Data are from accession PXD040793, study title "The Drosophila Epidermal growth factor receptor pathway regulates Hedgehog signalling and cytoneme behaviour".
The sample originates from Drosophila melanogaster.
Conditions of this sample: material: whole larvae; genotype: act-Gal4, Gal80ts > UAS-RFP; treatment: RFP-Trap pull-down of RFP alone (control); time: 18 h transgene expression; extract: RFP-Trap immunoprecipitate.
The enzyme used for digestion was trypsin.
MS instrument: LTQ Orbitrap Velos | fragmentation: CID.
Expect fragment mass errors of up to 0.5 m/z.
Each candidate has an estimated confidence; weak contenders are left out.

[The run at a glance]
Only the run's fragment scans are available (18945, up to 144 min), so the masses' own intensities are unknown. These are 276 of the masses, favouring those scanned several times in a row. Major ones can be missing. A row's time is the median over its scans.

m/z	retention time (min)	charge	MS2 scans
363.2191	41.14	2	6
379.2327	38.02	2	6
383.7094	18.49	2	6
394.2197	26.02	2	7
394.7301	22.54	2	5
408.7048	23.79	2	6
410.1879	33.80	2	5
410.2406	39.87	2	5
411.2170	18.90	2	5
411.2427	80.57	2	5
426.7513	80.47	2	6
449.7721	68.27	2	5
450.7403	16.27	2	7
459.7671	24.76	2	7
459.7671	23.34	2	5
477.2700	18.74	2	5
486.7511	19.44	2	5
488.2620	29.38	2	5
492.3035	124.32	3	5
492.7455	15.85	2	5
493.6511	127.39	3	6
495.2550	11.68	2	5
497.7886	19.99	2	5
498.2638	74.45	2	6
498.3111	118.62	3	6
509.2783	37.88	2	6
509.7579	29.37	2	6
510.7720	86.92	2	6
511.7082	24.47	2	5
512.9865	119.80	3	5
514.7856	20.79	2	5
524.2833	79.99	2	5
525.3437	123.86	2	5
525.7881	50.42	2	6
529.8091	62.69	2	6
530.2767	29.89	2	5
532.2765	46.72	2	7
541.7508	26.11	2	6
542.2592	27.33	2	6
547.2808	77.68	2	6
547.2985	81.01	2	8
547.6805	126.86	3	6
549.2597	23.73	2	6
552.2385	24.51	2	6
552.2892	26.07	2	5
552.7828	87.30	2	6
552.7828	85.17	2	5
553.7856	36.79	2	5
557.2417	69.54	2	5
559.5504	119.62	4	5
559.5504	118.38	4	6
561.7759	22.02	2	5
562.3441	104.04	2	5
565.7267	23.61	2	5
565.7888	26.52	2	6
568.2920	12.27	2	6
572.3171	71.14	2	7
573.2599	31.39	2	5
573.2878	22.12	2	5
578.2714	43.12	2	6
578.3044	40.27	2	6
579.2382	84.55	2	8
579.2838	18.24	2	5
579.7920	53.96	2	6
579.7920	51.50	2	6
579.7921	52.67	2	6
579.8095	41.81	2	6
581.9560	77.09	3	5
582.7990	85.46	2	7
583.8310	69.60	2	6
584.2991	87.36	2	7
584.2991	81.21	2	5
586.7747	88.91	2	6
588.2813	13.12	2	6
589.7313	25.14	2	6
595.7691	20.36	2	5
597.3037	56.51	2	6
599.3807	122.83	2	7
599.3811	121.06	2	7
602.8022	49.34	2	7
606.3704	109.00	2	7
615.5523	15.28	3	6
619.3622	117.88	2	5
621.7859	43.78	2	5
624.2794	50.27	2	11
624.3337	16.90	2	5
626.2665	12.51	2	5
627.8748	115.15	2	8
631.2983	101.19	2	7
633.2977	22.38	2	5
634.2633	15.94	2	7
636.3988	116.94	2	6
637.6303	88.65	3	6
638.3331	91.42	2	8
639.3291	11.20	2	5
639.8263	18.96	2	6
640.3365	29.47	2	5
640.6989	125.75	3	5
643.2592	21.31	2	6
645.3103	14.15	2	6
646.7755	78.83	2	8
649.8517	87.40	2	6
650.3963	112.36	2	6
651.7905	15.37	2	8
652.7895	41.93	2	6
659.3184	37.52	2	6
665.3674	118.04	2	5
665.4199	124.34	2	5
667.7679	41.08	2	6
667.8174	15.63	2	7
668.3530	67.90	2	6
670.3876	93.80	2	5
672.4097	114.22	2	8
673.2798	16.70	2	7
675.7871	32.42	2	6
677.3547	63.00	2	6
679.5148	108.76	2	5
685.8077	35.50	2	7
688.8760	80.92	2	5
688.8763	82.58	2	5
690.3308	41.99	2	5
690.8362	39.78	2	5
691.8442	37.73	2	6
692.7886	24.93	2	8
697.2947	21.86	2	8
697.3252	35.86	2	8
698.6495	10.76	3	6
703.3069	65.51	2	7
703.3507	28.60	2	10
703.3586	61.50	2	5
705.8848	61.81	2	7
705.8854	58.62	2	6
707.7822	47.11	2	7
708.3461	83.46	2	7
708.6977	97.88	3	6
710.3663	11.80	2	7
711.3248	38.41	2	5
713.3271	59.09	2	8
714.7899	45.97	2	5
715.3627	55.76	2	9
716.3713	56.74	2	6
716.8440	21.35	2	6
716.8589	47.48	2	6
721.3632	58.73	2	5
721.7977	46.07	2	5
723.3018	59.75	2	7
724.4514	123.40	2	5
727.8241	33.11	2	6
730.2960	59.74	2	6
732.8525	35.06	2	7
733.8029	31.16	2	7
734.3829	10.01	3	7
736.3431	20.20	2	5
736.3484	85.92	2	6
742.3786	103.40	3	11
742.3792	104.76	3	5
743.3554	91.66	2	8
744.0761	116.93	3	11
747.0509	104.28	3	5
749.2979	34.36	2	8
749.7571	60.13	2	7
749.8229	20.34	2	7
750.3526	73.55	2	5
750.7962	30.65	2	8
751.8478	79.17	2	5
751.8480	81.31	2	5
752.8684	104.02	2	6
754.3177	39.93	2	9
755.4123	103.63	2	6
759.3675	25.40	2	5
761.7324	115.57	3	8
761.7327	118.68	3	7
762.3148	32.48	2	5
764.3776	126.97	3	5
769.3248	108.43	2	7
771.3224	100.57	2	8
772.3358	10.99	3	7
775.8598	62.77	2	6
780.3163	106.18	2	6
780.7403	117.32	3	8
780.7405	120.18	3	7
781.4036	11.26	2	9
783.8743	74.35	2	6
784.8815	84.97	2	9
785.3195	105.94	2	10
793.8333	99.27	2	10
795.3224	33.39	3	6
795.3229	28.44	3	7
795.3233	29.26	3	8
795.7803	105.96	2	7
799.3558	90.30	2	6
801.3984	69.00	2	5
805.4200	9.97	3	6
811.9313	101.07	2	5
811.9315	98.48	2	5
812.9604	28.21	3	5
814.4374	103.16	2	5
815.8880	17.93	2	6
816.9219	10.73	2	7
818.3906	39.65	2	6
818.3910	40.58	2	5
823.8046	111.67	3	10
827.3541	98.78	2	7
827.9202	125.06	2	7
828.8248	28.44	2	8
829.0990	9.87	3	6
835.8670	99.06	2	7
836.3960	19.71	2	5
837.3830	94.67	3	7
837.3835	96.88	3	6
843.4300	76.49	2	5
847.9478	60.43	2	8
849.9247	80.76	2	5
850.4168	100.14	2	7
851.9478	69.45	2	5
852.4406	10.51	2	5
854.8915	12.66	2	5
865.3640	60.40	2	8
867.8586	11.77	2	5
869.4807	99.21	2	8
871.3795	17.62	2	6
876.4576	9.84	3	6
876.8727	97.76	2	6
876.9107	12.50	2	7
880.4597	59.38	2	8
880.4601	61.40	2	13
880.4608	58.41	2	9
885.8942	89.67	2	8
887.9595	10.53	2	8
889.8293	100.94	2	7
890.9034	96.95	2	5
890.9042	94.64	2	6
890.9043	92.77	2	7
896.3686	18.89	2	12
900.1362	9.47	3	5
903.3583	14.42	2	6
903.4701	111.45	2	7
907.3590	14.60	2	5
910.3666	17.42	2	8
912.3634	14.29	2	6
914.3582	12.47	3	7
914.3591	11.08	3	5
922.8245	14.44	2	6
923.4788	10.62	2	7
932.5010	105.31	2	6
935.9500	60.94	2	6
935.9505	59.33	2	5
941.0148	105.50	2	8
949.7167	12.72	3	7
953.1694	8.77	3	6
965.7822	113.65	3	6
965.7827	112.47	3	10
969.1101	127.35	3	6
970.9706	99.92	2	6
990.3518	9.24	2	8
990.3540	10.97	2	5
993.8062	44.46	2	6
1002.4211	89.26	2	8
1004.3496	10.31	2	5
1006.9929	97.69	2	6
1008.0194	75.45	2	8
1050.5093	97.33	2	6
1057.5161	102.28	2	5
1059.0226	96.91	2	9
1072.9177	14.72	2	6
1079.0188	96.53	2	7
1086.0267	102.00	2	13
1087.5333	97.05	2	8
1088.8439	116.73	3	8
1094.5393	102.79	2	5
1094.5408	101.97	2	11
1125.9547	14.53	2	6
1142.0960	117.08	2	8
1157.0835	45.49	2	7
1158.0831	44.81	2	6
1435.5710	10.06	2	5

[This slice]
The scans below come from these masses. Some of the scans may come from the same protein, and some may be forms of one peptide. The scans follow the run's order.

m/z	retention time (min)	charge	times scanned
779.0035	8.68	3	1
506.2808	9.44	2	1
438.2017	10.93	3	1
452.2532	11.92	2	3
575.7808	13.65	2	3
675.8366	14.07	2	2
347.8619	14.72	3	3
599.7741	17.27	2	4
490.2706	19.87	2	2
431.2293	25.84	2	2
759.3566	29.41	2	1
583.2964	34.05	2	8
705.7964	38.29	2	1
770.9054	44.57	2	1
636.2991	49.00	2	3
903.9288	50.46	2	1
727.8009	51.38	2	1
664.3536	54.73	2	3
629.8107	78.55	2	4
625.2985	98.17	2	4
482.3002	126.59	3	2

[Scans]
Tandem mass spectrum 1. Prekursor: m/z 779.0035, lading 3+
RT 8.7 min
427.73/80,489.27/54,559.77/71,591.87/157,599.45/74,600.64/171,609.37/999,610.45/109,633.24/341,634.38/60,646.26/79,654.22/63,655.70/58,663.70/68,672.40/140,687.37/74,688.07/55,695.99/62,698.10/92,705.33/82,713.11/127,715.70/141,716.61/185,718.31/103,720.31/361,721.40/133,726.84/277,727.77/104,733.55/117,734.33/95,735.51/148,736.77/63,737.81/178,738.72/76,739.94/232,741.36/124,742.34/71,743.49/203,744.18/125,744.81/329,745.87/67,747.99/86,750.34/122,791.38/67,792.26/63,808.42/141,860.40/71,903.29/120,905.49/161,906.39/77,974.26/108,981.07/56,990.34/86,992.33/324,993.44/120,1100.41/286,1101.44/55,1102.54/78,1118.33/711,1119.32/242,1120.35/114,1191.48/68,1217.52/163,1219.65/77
Peptide: SGDSYHQQSQPQSNASGSGGGGGGK
Confidence: high, 90%
From: Signal recognition particle 19 kDa protein (Srp19, P49963)
Peak assignments:
y7 489.27
b10++ 559.77
y15++ 609.37
y9 633.24
y9 M+1 634.38
b12++ 672.40
b13++ 715.70
y10 720.31
y10 M+1 721.40
y11 791.38
b15++ 808.42
b8 903.29
y12 905.49
y12 M+1 906.39
b20++ 981.07
b9 990.34
y13 992.33
y13 M+1 993.44
b10-H2O 1100.41
b10 1118.33
b10 M+1 1119.32
y15 1217.52

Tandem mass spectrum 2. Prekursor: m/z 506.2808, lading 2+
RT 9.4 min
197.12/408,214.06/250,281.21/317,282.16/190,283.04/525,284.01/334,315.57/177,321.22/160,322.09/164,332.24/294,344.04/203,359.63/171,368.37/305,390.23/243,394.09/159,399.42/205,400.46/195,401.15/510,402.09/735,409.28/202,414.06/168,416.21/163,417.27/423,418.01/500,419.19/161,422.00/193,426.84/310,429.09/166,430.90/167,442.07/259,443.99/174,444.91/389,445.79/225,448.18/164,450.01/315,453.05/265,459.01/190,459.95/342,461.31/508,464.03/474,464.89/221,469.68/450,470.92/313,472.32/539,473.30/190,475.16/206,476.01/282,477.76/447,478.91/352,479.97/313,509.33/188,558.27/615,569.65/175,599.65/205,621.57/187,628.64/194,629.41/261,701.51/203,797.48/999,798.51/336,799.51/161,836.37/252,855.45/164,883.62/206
Peptide: GRPAAPASAGR with an M+1 precursor
Confidence: very high, 99%
From: Protein DEK (Dek, Q8T0D3)
Peak assignments:
b2-NH3 197.12
b2 214.06
a3 283.04
y4 390.23
y9++ 399.42
y5 461.31
y6 558.27
b7 621.57
y7 629.41
y9 797.48
y9 M+1 798.51
b10 836.37

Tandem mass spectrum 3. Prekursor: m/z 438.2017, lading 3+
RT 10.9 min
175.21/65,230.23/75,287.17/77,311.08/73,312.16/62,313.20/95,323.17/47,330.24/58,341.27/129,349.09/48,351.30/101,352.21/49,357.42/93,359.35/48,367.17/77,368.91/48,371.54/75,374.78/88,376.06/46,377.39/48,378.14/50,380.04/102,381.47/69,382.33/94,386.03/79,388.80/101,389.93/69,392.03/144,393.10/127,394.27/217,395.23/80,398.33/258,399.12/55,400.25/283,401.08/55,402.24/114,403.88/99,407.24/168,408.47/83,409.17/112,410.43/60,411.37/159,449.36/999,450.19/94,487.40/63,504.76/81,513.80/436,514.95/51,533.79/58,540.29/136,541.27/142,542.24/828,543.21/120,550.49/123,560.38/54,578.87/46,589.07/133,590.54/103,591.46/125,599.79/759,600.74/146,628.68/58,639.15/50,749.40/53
Peptide: GGDGEGSNVEHVR
Confidence: very high, 99%
From: Cytoplasmic FMR1-interacting protein (Cyfip, Q9VF87)
Peak assignments:
y1 175.21
b3 230.23
b4 287.17
y6++ 377.39
y3 411.37
y8++ 449.36
y9++ 513.80
y4 540.29
y10++ 542.24
b7 560.38
y11++ 599.79

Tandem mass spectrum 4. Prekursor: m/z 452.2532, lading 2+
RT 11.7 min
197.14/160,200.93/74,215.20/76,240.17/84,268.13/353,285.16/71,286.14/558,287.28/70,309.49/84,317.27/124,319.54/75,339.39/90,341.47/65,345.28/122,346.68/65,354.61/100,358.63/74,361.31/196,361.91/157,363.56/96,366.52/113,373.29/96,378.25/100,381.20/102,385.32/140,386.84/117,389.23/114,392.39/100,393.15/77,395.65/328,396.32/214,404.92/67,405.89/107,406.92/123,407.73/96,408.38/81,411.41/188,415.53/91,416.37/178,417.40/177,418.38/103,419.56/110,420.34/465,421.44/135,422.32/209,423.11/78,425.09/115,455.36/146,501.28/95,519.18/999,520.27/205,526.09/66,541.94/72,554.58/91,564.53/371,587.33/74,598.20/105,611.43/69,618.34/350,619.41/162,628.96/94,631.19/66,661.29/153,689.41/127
Peptide: [+42.0106]-ATAVPM[+15.9949]KK
Confidence: very high, 99%
From: Signal recognition particle 19 kDa protein (Srp19, P49963)
Peak assignments:
b2-H2O 197.14
b2 215.20
b3-H2O 268.13
b3 286.14
y6++ 345.28
y7++ 395.65
y3 422.32
y4 519.18
y4 M+1 520.27
b6-H2O 611.43
y5 618.34
y5 M+1 619.41
y6 689.41

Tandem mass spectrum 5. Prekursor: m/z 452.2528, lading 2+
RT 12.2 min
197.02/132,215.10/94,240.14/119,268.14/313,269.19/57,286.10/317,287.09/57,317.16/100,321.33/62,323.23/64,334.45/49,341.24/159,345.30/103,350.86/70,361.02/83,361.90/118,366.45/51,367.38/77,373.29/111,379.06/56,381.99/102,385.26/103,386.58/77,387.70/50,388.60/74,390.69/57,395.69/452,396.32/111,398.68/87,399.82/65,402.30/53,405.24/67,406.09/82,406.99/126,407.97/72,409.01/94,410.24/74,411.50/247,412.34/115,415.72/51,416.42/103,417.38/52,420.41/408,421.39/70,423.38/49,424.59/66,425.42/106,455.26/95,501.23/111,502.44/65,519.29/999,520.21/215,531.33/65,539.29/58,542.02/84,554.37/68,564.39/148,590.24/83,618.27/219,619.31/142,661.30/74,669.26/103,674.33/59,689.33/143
Same precursor as scan 4. The peaks in common include that scan's b2, b3, y4, y5, y6, y6++ and y7++.
Peptide: [+42.0106]-ATAVPM[+15.9949]KK
Confidence: very high, 98%
From: Signal recognition particle 19 kDa protein (Srp19, P49963)
Peak assignments:
b2-H2O 197.02
b2 215.10
b3-H2O 268.14
b3 286.10
y6++ 345.30
b4 385.26
y7++ 395.69
y3-NH3 405.24
y4 519.29
y4 M+1 520.21
y5 618.27
y6 689.33

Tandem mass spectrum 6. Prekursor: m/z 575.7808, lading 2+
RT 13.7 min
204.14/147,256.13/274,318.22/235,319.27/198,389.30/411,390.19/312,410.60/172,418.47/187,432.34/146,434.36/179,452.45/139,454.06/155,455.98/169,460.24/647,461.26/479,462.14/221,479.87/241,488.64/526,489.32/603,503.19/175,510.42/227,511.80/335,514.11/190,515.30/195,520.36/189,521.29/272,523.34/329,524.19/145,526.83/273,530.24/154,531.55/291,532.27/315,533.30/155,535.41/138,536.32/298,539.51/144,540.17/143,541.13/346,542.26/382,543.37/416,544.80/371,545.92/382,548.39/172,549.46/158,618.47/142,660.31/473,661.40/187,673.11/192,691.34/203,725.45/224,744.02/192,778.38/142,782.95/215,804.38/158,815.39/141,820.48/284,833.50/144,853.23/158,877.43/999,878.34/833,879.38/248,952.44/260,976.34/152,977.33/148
Peptide: SSVGC[+57.0215]TVAANGK
Confidence: very high, 99%
From: LD47970p (anon-WO0172774.58, Q9VTZ7)
Peak assignments:
y2 204.14
b3-H2O 256.13
y3 318.22
y4 389.30
y5 460.24
y10++ 488.64
y11++ 532.27
y7 660.31
y7 M+1 661.40
b7 691.34
b9-H2O 815.39
y8 820.48
b9 833.50
y9 877.43
y10 976.34

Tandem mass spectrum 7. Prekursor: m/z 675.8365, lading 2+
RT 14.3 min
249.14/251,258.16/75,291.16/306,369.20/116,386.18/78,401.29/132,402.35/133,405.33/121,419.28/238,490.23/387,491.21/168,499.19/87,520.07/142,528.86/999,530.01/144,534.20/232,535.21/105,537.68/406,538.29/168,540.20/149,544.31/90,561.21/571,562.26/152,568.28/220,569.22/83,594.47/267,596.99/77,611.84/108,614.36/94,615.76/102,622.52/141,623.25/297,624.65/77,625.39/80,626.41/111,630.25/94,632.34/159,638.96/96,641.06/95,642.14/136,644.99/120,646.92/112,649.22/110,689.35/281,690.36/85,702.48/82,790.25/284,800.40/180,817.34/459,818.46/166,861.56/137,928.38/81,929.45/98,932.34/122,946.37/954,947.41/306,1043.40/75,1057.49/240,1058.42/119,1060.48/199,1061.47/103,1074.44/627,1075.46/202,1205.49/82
Peptide: YLQEQQAAQGSK
Confidence: very high, 99%
From: AP-3 complex subunit delta (g, P54362)
Peak assignments:
a2 249.14
y3 291.16
y4 419.28
y5 490.23
y5 M+1 491.21
y10-H2O++ 528.86
b4 534.20
b4 M+1 535.21
y10++ 537.68
y6 561.21
y6 M+1 562.26
y11++ 594.47
y7 689.35
y7 M+1 690.36
b6 790.25
y8 817.34
y8 M+1 818.46
y9-H2O 928.38
b8 932.34
y9 946.37
y9 M+1 947.41
b9-NH3 1043.40
y10-NH3 1057.49
y10-NH3 M+1 1058.42
b9 1060.48
b9 M+1 1061.47
y10 1074.44
y10 M+1 1075.46

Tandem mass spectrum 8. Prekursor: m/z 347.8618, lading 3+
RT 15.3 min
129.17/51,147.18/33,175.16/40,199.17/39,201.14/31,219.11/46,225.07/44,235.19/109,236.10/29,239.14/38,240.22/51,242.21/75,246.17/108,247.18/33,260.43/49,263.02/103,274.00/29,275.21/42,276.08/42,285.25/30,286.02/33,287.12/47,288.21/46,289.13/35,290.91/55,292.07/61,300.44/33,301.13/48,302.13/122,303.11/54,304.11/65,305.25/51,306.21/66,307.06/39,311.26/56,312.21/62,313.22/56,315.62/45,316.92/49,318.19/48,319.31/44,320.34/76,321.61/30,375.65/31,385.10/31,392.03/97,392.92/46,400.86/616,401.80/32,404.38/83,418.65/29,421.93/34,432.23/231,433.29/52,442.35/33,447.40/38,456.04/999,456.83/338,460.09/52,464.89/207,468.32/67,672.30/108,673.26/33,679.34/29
Peptide: LQKPDDVAR
Confidence: very high, 99%
From: Apolipophorins (apolpp, Q9V496)
Peak assignments:
y1 175.16
b2 242.21
y2 246.17
y7-H2O++ or y7-NH3++ 392.03
y7++ 400.86
y8++ 464.89
y6 672.30
y6 M+1 673.26

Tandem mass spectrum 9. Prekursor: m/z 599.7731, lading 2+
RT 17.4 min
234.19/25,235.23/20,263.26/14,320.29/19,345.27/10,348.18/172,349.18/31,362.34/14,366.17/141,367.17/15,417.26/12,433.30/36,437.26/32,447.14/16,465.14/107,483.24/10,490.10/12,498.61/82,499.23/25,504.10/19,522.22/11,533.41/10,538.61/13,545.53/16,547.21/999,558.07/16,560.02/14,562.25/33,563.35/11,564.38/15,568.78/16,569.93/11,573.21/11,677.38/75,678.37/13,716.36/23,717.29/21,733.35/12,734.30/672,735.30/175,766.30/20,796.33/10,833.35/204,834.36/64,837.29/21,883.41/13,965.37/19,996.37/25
Peptide: YGDEPDFLSR
Confidence: high, 90%
From: MIP35602p1 (CG13558-RA, I7EW02)
Peak assignments:
a4 437.26
b4 465.14
b5 562.25
b5 M+1 563.35
b6 677.38
b6 M+1 678.37
y6-H2O 716.36
y6 734.30
y6 M+1 735.30
a9 996.37

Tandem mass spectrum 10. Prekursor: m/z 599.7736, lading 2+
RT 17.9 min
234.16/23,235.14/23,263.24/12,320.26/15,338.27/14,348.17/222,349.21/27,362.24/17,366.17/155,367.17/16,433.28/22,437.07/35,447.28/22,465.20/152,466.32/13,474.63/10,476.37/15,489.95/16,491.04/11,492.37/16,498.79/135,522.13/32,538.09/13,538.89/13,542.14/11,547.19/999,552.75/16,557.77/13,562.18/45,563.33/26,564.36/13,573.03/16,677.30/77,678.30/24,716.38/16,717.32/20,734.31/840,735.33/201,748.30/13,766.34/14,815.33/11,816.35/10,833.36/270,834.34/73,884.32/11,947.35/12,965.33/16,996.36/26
Same precursor as scan 9. Shared peaks include scan 9's b4, b5, b6 and y6.
Peptide: YGDEPDFLSR
Confidence: high, 90%
From: MIP35602p1 (CG13558-RA, I7EW02)
Peak assignments:
a4 437.07
b4-H2O 447.28
b4 465.20
b4 M+1 466.32
y4 522.13
b5 562.18
b6 677.30
b6 M+1 678.30
y6-NH3 717.32
y6 734.31
y6 M+1 735.33
a9 996.36

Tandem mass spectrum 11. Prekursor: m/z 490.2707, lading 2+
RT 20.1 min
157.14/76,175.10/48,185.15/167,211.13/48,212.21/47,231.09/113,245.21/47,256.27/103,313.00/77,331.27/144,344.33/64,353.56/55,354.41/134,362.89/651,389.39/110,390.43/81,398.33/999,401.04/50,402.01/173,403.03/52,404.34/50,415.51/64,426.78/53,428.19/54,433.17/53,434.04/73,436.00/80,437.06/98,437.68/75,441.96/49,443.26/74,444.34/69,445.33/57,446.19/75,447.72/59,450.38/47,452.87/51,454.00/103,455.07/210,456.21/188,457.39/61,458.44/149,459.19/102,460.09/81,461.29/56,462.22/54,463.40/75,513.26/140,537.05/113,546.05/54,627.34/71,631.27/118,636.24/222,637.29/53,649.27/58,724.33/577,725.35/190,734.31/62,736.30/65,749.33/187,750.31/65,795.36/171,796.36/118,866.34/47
Peptide: IAAPNGPSPR
Confidence: very high, 99%
From: LD47970p (anon-WO0172774.58, Q9VTZ7)
Peak assignments:
y1 175.10
b2 185.15
b3 256.27
y7++ 362.89
y8++ 398.33
y4 456.21
y4 M+1 457.39
y5 513.26
y6 627.34
y7 724.33
y7 M+1 725.35
y8 795.36
y9 866.34

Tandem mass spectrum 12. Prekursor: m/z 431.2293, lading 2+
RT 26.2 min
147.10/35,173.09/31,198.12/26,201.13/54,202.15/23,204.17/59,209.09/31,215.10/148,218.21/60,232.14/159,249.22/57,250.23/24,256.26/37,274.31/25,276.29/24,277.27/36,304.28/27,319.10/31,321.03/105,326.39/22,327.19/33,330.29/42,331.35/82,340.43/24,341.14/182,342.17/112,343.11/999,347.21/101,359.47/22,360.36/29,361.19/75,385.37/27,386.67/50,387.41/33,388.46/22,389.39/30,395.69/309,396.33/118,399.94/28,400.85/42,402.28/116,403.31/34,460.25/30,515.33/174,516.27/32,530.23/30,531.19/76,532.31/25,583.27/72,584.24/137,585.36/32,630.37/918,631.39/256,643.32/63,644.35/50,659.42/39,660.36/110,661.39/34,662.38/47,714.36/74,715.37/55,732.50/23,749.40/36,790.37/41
Peptide: AC[+57.0215]DIALAK
Confidence: very high, 99%
From: Apolipophorins (apolpp, Q9V496)
Peak assignments:
y1 147.10
y2-NH3 201.13
a2 204.17
b2-NH3 215.10
y2 218.21
b2 232.14
a3 319.10
y3 331.35
b3 347.21
y7++ 395.69
y4 402.28
y4 M+1 403.31
b4 460.25
y5 515.33
y5 M+1 516.27
b5 531.19
b5 M+1 532.31
y6 630.37
y6 M+1 631.39
b6 644.35
b7 715.37
y7 790.37

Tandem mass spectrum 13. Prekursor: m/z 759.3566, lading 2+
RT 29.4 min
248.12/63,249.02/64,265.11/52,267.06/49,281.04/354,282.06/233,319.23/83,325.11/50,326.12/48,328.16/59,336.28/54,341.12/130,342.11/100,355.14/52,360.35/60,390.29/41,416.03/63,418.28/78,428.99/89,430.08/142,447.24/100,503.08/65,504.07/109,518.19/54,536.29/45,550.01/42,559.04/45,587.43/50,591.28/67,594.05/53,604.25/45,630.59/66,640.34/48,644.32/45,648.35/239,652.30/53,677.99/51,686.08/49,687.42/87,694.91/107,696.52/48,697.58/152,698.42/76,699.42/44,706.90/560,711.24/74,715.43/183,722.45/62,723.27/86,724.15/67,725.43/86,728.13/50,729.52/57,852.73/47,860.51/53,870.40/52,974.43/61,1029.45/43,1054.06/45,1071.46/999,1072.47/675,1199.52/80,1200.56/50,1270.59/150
Peptide: SC[+57.0215]AQPNVLGNSGADK
Confidence: very high, 99%
From: GEO08105p1 (Dmel\CG30197, Q8MKJ5)
Peak assignments:
b2 248.12
b3 319.23
y4 390.29
b4-H2O 428.99
b4-NH3 430.08
b4 447.24
y11++ 536.29
y6 591.28
b6-H2O 640.34
y7 648.35
y14-H2O++ 706.90
y9 860.51
b8 870.40
y10 974.43
y11 1071.46
y11 M+1 1072.47
y12 1199.52
y12 M+1 1200.56
y13 1270.59

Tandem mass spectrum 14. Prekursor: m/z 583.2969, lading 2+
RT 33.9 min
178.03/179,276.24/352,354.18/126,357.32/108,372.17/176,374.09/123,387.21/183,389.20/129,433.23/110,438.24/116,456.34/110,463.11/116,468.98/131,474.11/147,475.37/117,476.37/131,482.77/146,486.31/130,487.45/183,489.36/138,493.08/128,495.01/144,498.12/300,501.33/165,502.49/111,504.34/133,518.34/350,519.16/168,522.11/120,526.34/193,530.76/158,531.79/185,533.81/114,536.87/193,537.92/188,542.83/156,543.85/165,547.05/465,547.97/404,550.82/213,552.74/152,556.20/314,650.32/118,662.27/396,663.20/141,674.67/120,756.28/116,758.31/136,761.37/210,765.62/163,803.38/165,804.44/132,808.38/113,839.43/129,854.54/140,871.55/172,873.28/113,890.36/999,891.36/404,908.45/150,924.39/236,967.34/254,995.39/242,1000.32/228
Peptide: AVSFVGSDQAGK
Confidence: high, 90%
Also possible: FQSSLNDVQK (very low, 5%)
More than one sequence is compatible with the scan.
From: Probable methylmalonate-semialdehyde/malonate-semialdehyde dehydrogenase [acylating], mitochondrial (CG17896, Q7KW39)
Peak assignments for the leading candidate:
b4-H2O 387.21
b5-H2O 486.31
y10++ 498.12
b5 504.34
y5 518.34
y7 662.27
y7 M+1 663.20
y8 761.37
b9-H2O 873.28
y9 908.45
y10 995.39

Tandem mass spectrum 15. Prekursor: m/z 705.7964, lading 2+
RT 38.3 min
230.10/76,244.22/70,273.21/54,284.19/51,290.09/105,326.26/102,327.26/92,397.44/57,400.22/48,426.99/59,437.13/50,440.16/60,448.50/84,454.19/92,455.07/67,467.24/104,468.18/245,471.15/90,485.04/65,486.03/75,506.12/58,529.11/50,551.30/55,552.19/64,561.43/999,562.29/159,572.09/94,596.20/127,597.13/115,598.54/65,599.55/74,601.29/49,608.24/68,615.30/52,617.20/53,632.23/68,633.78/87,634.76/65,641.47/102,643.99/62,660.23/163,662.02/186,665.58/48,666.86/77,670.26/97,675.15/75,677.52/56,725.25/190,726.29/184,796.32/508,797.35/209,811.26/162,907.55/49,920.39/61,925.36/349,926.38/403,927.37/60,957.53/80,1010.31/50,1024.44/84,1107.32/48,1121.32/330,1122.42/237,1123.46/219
Peptide: EC[+57.0215]PVEAEEYER
Confidence: very high, 99%
From: Cytoplasmic FMR1-interacting protein (Cyfip, Q9VF87)
Peak assignments:
b2 290.09
y7-H2O++ 454.19
y3 467.24
b4-H2O 468.18
b4 486.03
y9++ 561.43
y4 596.20
b5 615.30
y10++ 641.47
y5 725.25
y6 796.32
y6 M+1 797.35
y7 925.36
b8-H2O 926.38
b8-H2O M+1 927.37
y8 1024.44
b9 1107.32
y9 1121.32
y9 M+1 1122.42

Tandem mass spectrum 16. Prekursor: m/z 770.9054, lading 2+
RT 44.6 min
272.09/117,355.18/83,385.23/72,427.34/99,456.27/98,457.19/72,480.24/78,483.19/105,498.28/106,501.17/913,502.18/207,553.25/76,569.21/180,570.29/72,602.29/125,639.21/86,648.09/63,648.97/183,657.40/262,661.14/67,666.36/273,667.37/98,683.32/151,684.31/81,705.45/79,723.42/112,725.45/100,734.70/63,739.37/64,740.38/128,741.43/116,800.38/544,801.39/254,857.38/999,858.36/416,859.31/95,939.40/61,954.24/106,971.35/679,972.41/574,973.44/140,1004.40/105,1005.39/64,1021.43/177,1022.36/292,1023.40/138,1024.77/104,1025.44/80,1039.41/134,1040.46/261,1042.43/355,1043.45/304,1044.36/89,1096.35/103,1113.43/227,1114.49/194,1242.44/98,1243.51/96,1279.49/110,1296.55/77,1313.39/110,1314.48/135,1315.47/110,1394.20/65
Peptide: no confident match

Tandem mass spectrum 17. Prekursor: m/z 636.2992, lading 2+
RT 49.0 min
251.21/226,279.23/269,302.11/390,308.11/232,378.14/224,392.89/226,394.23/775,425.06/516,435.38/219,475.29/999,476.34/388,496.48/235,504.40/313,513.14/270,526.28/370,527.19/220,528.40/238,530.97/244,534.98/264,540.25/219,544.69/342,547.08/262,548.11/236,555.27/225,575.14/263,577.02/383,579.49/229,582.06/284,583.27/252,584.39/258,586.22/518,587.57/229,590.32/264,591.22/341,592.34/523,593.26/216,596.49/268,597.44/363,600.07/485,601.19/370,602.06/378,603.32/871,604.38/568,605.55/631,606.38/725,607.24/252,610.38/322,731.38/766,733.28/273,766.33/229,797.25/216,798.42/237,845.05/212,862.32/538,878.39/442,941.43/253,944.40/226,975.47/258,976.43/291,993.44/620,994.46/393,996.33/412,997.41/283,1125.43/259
Peptide: YDDFQQSLQK
Confidence: very high, 99%
From: GH01188p (Dmel\CG5886, Q9VBL3)
Peak assignments:
a2 251.21
y5++ 302.11
b3 394.23
y4 475.29
y4 M+1 476.34
a4 513.14
y5 603.32
y6 731.38
b6 797.25
y7 878.39
y8-H2O 975.47
y8-NH3 976.43
y8 993.44
y8 M+1 994.46
b9 1125.43

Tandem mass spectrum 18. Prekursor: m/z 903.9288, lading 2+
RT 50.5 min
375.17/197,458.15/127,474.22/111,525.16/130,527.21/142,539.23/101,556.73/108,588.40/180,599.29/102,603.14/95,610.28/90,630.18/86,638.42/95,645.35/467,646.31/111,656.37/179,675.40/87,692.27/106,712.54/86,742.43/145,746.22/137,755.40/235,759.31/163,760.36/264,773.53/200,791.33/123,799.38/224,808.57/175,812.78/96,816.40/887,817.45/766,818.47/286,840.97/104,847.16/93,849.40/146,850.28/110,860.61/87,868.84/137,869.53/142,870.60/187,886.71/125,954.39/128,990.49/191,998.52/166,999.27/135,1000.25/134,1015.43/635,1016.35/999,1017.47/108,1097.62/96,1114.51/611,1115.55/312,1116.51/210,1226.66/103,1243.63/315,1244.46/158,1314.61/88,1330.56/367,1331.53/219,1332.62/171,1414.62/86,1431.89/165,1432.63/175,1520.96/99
Peptide: SSTSLSEVQAGN[+0.9840]GNVAER
Confidence: high, 95%
From: Apolipophorins (apolpp, Q9V496)
Peak assignments:
y3 375.17
b5-H2O 458.15
y4 474.22
y5 588.40
y6 645.35
y6 M+1 646.31
b7 692.27
y7 760.36
b8 791.33
y8-H2O 799.38
y17++ 860.61
b10 990.49
y10 1016.35
y10 M+1 1017.47
y11 1115.55
y11 M+1 1116.51
y13-NH3 1314.61
b15-H2O 1414.62
b15 1432.63

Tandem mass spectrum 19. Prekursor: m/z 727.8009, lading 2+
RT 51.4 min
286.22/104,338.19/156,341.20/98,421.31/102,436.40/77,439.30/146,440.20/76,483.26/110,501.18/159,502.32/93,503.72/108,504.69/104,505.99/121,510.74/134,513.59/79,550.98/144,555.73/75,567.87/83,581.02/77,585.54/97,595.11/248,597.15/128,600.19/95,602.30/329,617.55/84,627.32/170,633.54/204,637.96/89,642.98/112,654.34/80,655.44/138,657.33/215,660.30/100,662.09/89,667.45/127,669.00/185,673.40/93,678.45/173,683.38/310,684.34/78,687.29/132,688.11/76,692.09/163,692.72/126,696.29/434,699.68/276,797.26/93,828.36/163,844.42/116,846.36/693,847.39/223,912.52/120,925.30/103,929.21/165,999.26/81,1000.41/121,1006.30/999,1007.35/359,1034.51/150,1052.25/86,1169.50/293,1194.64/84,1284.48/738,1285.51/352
Peptide: VADYC[+57.0215]EDTYYR
Confidence: very high, 99%
From: Abelson interacting protein, isoform D (Abi, A0A0B4K774)
Peak assignments:
b3 286.22
y2 338.19
y3-H2O 483.26
y3 501.18
y7++ 503.72
y4 602.30
y9++ 642.98
y10++ 678.45
y6-H2O 828.36
y6 846.36
y6 M+1 847.39
y7 1006.30
y7 M+1 1007.35
y8 1169.50
y9 1284.48
y9 M+1 1285.51

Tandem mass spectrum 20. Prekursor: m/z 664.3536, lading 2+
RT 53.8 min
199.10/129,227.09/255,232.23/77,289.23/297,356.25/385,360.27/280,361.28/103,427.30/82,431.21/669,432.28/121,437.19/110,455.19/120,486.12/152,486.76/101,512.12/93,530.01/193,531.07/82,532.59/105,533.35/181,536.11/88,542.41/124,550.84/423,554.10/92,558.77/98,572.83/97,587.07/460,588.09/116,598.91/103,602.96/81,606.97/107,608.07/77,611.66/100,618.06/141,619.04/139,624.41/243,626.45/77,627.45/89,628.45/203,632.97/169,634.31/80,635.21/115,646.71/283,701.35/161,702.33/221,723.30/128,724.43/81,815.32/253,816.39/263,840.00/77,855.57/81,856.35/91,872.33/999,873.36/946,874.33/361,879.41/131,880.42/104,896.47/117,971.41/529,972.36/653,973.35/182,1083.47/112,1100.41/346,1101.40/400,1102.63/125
Peptide: LIEVGNN[+0.9840]GVAAGGR
Confidence: high, 85%
Also possible: LIEVGN[+0.9840]NGVAAGGR (very low, 10%)
The site of the modification is ambiguous.
From: Apolipophorins (apolpp, Q9V496)
Peak assignments for the leading candidate:
a2 199.10
b2 227.09
y2 232.23
y3 289.23
b3 356.25
y4 360.27
a4 427.30
y5 431.21
y5 M+1 432.28
b4-H2O or y10++ 437.19
b4 455.19
y11++ 486.76
b5 512.12
y7 587.07
y7 M+1 588.09
b6 626.45
y8 702.33
b7-H2O 723.30
y9 816.39
y10-NH3 856.35
y10 873.36
y10 M+1 874.33
b9-H2O 879.41
y11 972.36
y11 M+1 973.35
y12-H2O 1083.47
y12 1101.40

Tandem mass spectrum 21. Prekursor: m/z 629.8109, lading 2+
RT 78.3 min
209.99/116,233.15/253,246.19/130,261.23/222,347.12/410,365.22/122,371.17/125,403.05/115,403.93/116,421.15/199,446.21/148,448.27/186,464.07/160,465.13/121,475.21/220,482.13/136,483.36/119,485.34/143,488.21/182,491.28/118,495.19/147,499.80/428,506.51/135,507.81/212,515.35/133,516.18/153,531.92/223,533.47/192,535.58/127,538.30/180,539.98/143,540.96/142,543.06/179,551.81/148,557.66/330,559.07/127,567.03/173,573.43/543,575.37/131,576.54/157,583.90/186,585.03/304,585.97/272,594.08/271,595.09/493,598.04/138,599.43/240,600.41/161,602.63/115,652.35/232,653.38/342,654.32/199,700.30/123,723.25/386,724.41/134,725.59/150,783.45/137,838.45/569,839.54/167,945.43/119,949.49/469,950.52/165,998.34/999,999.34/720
Peptide: IFC[+57.0215]DAGFTTVK
Confidence: very high, 99%
From: Aspartate aminotransferase, cytoplasmic (Got1, Q8IHB4)
Peak assignments:
a2 233.15
y2 246.19
b2 261.23
y3 347.12
b3-H2O 403.05
b3 421.15
y4 448.27
y9++ 499.80
y10++ 573.43
y5 595.09
y6 652.35
y7 723.25
y7 M+1 724.41
y8 838.45
y8 M+1 839.54
y9 998.34
y9 M+1 999.34

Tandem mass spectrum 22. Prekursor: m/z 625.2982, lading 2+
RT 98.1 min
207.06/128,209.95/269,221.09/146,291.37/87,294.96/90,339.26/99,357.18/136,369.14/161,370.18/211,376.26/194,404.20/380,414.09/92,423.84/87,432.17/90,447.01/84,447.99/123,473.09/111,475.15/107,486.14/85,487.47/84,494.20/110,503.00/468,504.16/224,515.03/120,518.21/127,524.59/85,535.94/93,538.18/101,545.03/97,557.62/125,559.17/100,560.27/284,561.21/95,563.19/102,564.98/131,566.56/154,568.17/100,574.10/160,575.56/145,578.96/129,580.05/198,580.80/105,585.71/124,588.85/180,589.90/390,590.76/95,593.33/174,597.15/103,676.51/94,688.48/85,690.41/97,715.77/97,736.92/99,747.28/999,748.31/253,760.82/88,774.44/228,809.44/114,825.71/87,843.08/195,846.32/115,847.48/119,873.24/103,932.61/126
Peptide: no peptide assigned

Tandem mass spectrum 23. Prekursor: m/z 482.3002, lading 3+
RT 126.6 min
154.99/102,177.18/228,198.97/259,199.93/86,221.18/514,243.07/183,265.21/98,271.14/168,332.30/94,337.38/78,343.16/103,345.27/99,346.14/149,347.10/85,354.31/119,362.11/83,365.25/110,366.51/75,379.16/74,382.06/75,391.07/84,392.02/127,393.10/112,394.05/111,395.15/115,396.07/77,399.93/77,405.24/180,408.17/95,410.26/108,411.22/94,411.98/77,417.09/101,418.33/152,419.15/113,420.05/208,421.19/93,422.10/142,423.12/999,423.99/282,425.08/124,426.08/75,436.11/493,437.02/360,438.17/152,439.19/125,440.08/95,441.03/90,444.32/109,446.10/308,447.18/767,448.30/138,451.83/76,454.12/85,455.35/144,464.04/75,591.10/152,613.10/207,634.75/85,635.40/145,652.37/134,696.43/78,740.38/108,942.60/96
Peptide: not identified

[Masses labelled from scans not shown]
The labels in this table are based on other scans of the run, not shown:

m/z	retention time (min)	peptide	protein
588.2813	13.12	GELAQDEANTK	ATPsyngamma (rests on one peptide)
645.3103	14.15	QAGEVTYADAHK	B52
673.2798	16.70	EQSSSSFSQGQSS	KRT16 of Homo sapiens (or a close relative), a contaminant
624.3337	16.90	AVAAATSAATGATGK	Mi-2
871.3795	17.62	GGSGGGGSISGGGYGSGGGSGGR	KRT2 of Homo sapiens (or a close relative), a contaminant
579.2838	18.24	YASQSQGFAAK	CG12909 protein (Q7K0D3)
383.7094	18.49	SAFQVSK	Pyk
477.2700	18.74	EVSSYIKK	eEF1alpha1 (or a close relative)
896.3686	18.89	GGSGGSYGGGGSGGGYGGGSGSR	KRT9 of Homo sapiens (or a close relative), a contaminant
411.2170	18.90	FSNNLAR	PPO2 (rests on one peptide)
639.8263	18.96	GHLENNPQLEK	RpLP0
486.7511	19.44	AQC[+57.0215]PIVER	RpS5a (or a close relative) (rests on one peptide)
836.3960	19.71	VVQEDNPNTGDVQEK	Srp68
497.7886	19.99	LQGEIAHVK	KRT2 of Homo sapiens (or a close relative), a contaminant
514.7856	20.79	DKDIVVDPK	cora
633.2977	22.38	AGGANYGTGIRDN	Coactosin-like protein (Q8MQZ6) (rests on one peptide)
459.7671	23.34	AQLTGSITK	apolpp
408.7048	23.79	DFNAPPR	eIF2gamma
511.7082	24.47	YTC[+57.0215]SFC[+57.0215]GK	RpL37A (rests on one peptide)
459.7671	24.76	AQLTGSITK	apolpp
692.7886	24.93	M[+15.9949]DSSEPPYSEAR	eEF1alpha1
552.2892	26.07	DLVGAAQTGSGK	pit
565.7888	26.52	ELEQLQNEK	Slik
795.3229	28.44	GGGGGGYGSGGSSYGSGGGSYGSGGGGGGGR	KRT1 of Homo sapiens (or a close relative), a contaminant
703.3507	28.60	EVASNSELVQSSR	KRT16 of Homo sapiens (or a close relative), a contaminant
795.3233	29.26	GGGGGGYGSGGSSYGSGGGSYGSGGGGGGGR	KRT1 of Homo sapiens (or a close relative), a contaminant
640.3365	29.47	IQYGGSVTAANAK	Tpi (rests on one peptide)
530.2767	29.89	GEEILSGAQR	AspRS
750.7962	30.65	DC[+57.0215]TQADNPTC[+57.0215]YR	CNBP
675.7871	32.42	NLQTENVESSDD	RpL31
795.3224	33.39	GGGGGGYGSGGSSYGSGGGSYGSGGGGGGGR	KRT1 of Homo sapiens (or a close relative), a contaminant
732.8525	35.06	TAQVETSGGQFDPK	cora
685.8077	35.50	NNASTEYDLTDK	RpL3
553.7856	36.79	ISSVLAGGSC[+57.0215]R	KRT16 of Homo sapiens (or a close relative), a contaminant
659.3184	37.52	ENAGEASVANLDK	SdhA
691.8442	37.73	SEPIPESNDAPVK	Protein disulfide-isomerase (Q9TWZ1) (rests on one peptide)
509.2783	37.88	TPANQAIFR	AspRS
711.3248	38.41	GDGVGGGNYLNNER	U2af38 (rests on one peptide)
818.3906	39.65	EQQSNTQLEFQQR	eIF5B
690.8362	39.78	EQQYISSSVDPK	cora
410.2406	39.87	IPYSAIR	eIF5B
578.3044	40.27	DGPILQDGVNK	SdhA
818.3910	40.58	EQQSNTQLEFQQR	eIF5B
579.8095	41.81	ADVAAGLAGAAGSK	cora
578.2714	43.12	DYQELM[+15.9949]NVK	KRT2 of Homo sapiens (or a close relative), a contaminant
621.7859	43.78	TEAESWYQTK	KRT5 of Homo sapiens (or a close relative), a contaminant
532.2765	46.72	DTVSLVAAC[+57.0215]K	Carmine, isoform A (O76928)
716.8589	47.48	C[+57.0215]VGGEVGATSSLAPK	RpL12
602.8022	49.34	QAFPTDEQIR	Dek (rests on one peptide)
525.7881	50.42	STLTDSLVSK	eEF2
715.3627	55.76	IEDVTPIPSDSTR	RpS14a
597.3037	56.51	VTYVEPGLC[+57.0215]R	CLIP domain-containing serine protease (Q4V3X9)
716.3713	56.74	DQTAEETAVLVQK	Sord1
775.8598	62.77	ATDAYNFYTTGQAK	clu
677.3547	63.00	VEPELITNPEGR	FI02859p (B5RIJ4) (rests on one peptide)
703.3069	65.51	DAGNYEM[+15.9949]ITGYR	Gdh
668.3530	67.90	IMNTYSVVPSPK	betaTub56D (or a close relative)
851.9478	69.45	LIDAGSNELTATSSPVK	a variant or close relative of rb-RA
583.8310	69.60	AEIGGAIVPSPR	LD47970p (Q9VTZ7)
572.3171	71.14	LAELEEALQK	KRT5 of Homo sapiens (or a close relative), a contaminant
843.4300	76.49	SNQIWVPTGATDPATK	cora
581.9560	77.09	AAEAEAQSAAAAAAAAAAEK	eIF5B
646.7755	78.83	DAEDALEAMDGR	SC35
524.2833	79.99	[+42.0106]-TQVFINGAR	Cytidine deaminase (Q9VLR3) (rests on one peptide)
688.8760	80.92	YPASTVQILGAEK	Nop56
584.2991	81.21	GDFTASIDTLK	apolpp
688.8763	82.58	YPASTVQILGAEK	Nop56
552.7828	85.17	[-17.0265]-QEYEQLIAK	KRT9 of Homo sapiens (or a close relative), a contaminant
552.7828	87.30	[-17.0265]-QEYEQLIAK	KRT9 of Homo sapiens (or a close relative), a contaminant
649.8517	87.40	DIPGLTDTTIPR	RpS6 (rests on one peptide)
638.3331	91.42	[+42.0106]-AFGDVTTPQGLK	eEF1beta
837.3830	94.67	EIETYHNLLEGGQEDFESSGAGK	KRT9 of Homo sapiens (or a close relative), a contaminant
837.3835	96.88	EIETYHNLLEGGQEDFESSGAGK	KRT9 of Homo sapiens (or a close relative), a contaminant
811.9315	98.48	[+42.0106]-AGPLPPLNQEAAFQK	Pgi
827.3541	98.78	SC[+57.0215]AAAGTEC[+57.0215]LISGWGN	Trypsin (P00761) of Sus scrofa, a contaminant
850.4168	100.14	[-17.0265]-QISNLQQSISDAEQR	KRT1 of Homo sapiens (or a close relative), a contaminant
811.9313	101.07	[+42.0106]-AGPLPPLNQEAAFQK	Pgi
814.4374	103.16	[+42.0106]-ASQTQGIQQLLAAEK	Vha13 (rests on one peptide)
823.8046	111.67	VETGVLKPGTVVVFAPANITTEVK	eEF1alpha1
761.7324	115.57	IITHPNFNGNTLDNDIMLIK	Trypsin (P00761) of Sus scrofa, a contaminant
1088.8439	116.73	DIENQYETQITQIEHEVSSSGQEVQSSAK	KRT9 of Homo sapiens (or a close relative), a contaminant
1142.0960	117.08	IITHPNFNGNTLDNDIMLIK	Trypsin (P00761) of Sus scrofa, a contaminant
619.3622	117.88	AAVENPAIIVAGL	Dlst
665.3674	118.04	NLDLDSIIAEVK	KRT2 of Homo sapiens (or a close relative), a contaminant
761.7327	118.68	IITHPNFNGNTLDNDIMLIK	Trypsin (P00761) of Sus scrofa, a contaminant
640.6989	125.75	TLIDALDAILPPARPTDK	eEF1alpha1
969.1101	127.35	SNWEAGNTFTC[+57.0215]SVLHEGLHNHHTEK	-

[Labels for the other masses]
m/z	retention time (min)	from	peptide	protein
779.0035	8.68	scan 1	SGDSYHQQSQPQSNASGSGGGGGGK	Srp19
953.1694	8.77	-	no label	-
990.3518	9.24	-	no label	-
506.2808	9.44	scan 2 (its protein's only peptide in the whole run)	GRPAAPASAGR with an M+1 precursor	Dek (rests on one peptide)
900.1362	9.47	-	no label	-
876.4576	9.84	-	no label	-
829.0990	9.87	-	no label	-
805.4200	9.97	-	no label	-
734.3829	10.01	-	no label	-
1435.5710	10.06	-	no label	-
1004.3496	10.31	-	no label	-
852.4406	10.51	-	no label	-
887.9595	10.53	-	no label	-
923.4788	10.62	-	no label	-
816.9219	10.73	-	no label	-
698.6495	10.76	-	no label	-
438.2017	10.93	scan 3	GGDGEGSNVEHVR	Cyfip
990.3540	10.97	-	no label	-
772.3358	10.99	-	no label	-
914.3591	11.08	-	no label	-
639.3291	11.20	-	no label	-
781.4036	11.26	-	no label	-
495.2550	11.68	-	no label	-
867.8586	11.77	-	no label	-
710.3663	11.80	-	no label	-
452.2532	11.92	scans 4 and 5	[+42.0106]-ATAVPM[+15.9949]KK	Srp19
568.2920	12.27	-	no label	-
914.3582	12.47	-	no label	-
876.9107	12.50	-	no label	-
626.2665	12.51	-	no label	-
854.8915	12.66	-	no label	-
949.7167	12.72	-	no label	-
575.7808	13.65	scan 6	SSVGC[+57.0215]TVAANGK	LD47970p (Q9VTZ7)
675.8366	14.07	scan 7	YLQEQQAAQGSK	g
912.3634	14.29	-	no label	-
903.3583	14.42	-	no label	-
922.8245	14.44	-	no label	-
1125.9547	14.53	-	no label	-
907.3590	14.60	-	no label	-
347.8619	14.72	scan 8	LQKPDDVAR	apolpp
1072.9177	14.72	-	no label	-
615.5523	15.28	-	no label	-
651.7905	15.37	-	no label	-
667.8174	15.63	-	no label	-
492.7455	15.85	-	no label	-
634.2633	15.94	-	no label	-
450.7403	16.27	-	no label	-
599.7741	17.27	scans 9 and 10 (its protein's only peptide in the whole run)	YGDEPDFLSR	MIP35602p1 (I7EW02) (rests on one peptide)
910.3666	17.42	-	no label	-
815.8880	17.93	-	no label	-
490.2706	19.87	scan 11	IAAPNGPSPR	LD47970p (Q9VTZ7)
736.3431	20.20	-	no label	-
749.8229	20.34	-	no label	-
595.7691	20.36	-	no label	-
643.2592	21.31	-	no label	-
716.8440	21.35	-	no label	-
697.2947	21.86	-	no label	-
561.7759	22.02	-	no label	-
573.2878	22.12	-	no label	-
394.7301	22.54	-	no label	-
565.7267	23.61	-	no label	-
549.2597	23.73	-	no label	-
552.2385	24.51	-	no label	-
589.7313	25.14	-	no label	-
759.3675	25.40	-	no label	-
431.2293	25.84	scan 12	AC[+57.0215]DIALAK	apolpp
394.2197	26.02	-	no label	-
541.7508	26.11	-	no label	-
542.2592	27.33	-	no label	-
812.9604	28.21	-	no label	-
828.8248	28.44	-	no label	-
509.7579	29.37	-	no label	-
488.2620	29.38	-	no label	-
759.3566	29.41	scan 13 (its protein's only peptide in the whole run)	SC[+57.0215]AQPNVLGNSGADK	GEO08105p1 (Q8MKJ5) (rests on one peptide)
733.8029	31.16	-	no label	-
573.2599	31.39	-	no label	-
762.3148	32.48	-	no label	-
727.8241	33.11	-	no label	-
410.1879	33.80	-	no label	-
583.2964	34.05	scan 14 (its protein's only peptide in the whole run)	AVSFVGSDQAGK	CG17896 (rests on one peptide)
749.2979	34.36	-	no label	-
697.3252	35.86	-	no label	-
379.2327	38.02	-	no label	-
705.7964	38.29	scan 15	EC[+57.0215]PVEAEEYER	Cyfip
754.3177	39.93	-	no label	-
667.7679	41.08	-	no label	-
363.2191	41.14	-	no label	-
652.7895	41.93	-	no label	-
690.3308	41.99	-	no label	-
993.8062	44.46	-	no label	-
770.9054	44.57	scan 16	no label	-
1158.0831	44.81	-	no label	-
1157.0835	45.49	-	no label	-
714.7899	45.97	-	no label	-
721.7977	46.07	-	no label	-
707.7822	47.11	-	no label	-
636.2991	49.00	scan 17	YDDFQQSLQK	GH01188p (Q9VBL3)
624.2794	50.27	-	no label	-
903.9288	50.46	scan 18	SSTSLSEVQAGN[+0.9840]GNVAER	apolpp
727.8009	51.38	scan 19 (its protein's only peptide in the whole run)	VADYC[+57.0215]EDTYYR	Abi (rests on one peptide)
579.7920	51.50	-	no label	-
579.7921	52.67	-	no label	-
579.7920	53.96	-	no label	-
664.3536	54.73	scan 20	LIEVGNN[+0.9840]GVAAGGR (site uncertain)	apolpp
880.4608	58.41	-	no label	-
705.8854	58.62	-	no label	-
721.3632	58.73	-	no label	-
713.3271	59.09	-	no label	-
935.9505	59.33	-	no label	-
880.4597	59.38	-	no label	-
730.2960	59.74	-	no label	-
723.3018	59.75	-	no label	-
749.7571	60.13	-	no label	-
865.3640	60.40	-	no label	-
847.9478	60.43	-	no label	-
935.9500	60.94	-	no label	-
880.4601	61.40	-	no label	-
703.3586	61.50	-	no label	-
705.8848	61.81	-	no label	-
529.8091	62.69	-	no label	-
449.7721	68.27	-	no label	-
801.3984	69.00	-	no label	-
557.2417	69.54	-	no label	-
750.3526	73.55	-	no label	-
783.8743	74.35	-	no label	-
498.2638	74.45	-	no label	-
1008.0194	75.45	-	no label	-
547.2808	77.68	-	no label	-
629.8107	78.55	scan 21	IFC[+57.0215]DAGFTTVK	Got1
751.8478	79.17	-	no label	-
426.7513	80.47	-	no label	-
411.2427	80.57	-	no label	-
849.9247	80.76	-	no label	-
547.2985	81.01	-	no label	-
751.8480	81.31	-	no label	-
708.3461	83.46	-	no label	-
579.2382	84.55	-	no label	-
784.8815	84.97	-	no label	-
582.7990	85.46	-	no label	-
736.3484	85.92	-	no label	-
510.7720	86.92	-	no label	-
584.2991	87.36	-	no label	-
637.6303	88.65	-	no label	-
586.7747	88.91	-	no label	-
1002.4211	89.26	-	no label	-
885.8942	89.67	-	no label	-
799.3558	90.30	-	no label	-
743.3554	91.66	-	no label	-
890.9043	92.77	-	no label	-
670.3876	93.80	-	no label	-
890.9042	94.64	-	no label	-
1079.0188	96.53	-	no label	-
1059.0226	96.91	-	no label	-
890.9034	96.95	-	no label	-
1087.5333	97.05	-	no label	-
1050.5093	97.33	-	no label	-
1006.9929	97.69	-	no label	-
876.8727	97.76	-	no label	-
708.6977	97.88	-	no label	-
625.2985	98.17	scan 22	no label	-
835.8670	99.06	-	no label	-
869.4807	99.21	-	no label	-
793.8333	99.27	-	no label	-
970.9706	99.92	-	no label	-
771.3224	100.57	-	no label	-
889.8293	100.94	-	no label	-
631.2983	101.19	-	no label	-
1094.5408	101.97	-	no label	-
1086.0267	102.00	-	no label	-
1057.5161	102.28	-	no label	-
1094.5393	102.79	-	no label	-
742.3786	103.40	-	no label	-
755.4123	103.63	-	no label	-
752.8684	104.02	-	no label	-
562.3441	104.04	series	likely an ethoxylated polymer, in a series 44.026 Da apart in neutral mass	-
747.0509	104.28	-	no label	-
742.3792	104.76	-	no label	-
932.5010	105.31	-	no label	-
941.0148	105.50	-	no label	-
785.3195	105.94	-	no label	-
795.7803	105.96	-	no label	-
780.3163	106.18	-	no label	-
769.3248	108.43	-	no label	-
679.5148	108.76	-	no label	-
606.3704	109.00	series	likely an ethoxylated polymer, in a series 44.026 Da apart in neutral mass	-
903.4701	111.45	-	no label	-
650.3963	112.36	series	likely an ethoxylated polymer, in a series 44.026 Da apart in neutral mass	-
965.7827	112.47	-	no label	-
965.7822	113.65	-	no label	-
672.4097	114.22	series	likely an ethoxylated polymer, in a series 44.026 Da apart in neutral mass	-
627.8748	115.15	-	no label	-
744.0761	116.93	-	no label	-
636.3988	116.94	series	likely an ethoxylated polymer, in a series 44.026 Da apart in neutral mass	-
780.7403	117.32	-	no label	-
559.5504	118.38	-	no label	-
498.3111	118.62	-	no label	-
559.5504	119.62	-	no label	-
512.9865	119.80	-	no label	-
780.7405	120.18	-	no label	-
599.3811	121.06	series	likely an ethoxylated polymer, in a series 44.026 Da apart in neutral mass	-
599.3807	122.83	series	likely an ethoxylated polymer, in a series 44.026 Da apart in neutral mass	-
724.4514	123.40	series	likely an ethoxylated polymer, in a series 44.026 Da apart in neutral mass	-
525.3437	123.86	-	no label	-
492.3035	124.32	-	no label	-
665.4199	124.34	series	likely an ethoxylated polymer, in a series 44.026 Da apart in neutral mass	-
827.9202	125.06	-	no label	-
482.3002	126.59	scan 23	no label	-
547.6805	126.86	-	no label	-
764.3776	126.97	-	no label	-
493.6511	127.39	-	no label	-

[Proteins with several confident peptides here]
- Scans 1, 4 and 5: 2 peptides of Signal recognition particle 19 kDa protein (Srp19, P49963). These scans cover residues 2-9 and 129-153 of its 160 residues.
- Scans 3 and 15: 2 peptides of Cytoplasmic FMR1-interacting protein (Cyfip, Q9VF87). These scans cover residues 422-432 and 1250-1262 of its 1291 residues.
- Scans 6 and 11: 2 peptides of LD47970p (anon-WO0172774.58, Q9VTZ7). These scans cover residues 173-182 and 306-317 of its 509 residues.
- Scans 8, 12, 18 and 20: 4 peptides of Apolipophorins (apolpp, Q9V496). These scans cover residues 690-703, 952-969, 2172-2180 and 2993-3000 of its 3351 residues.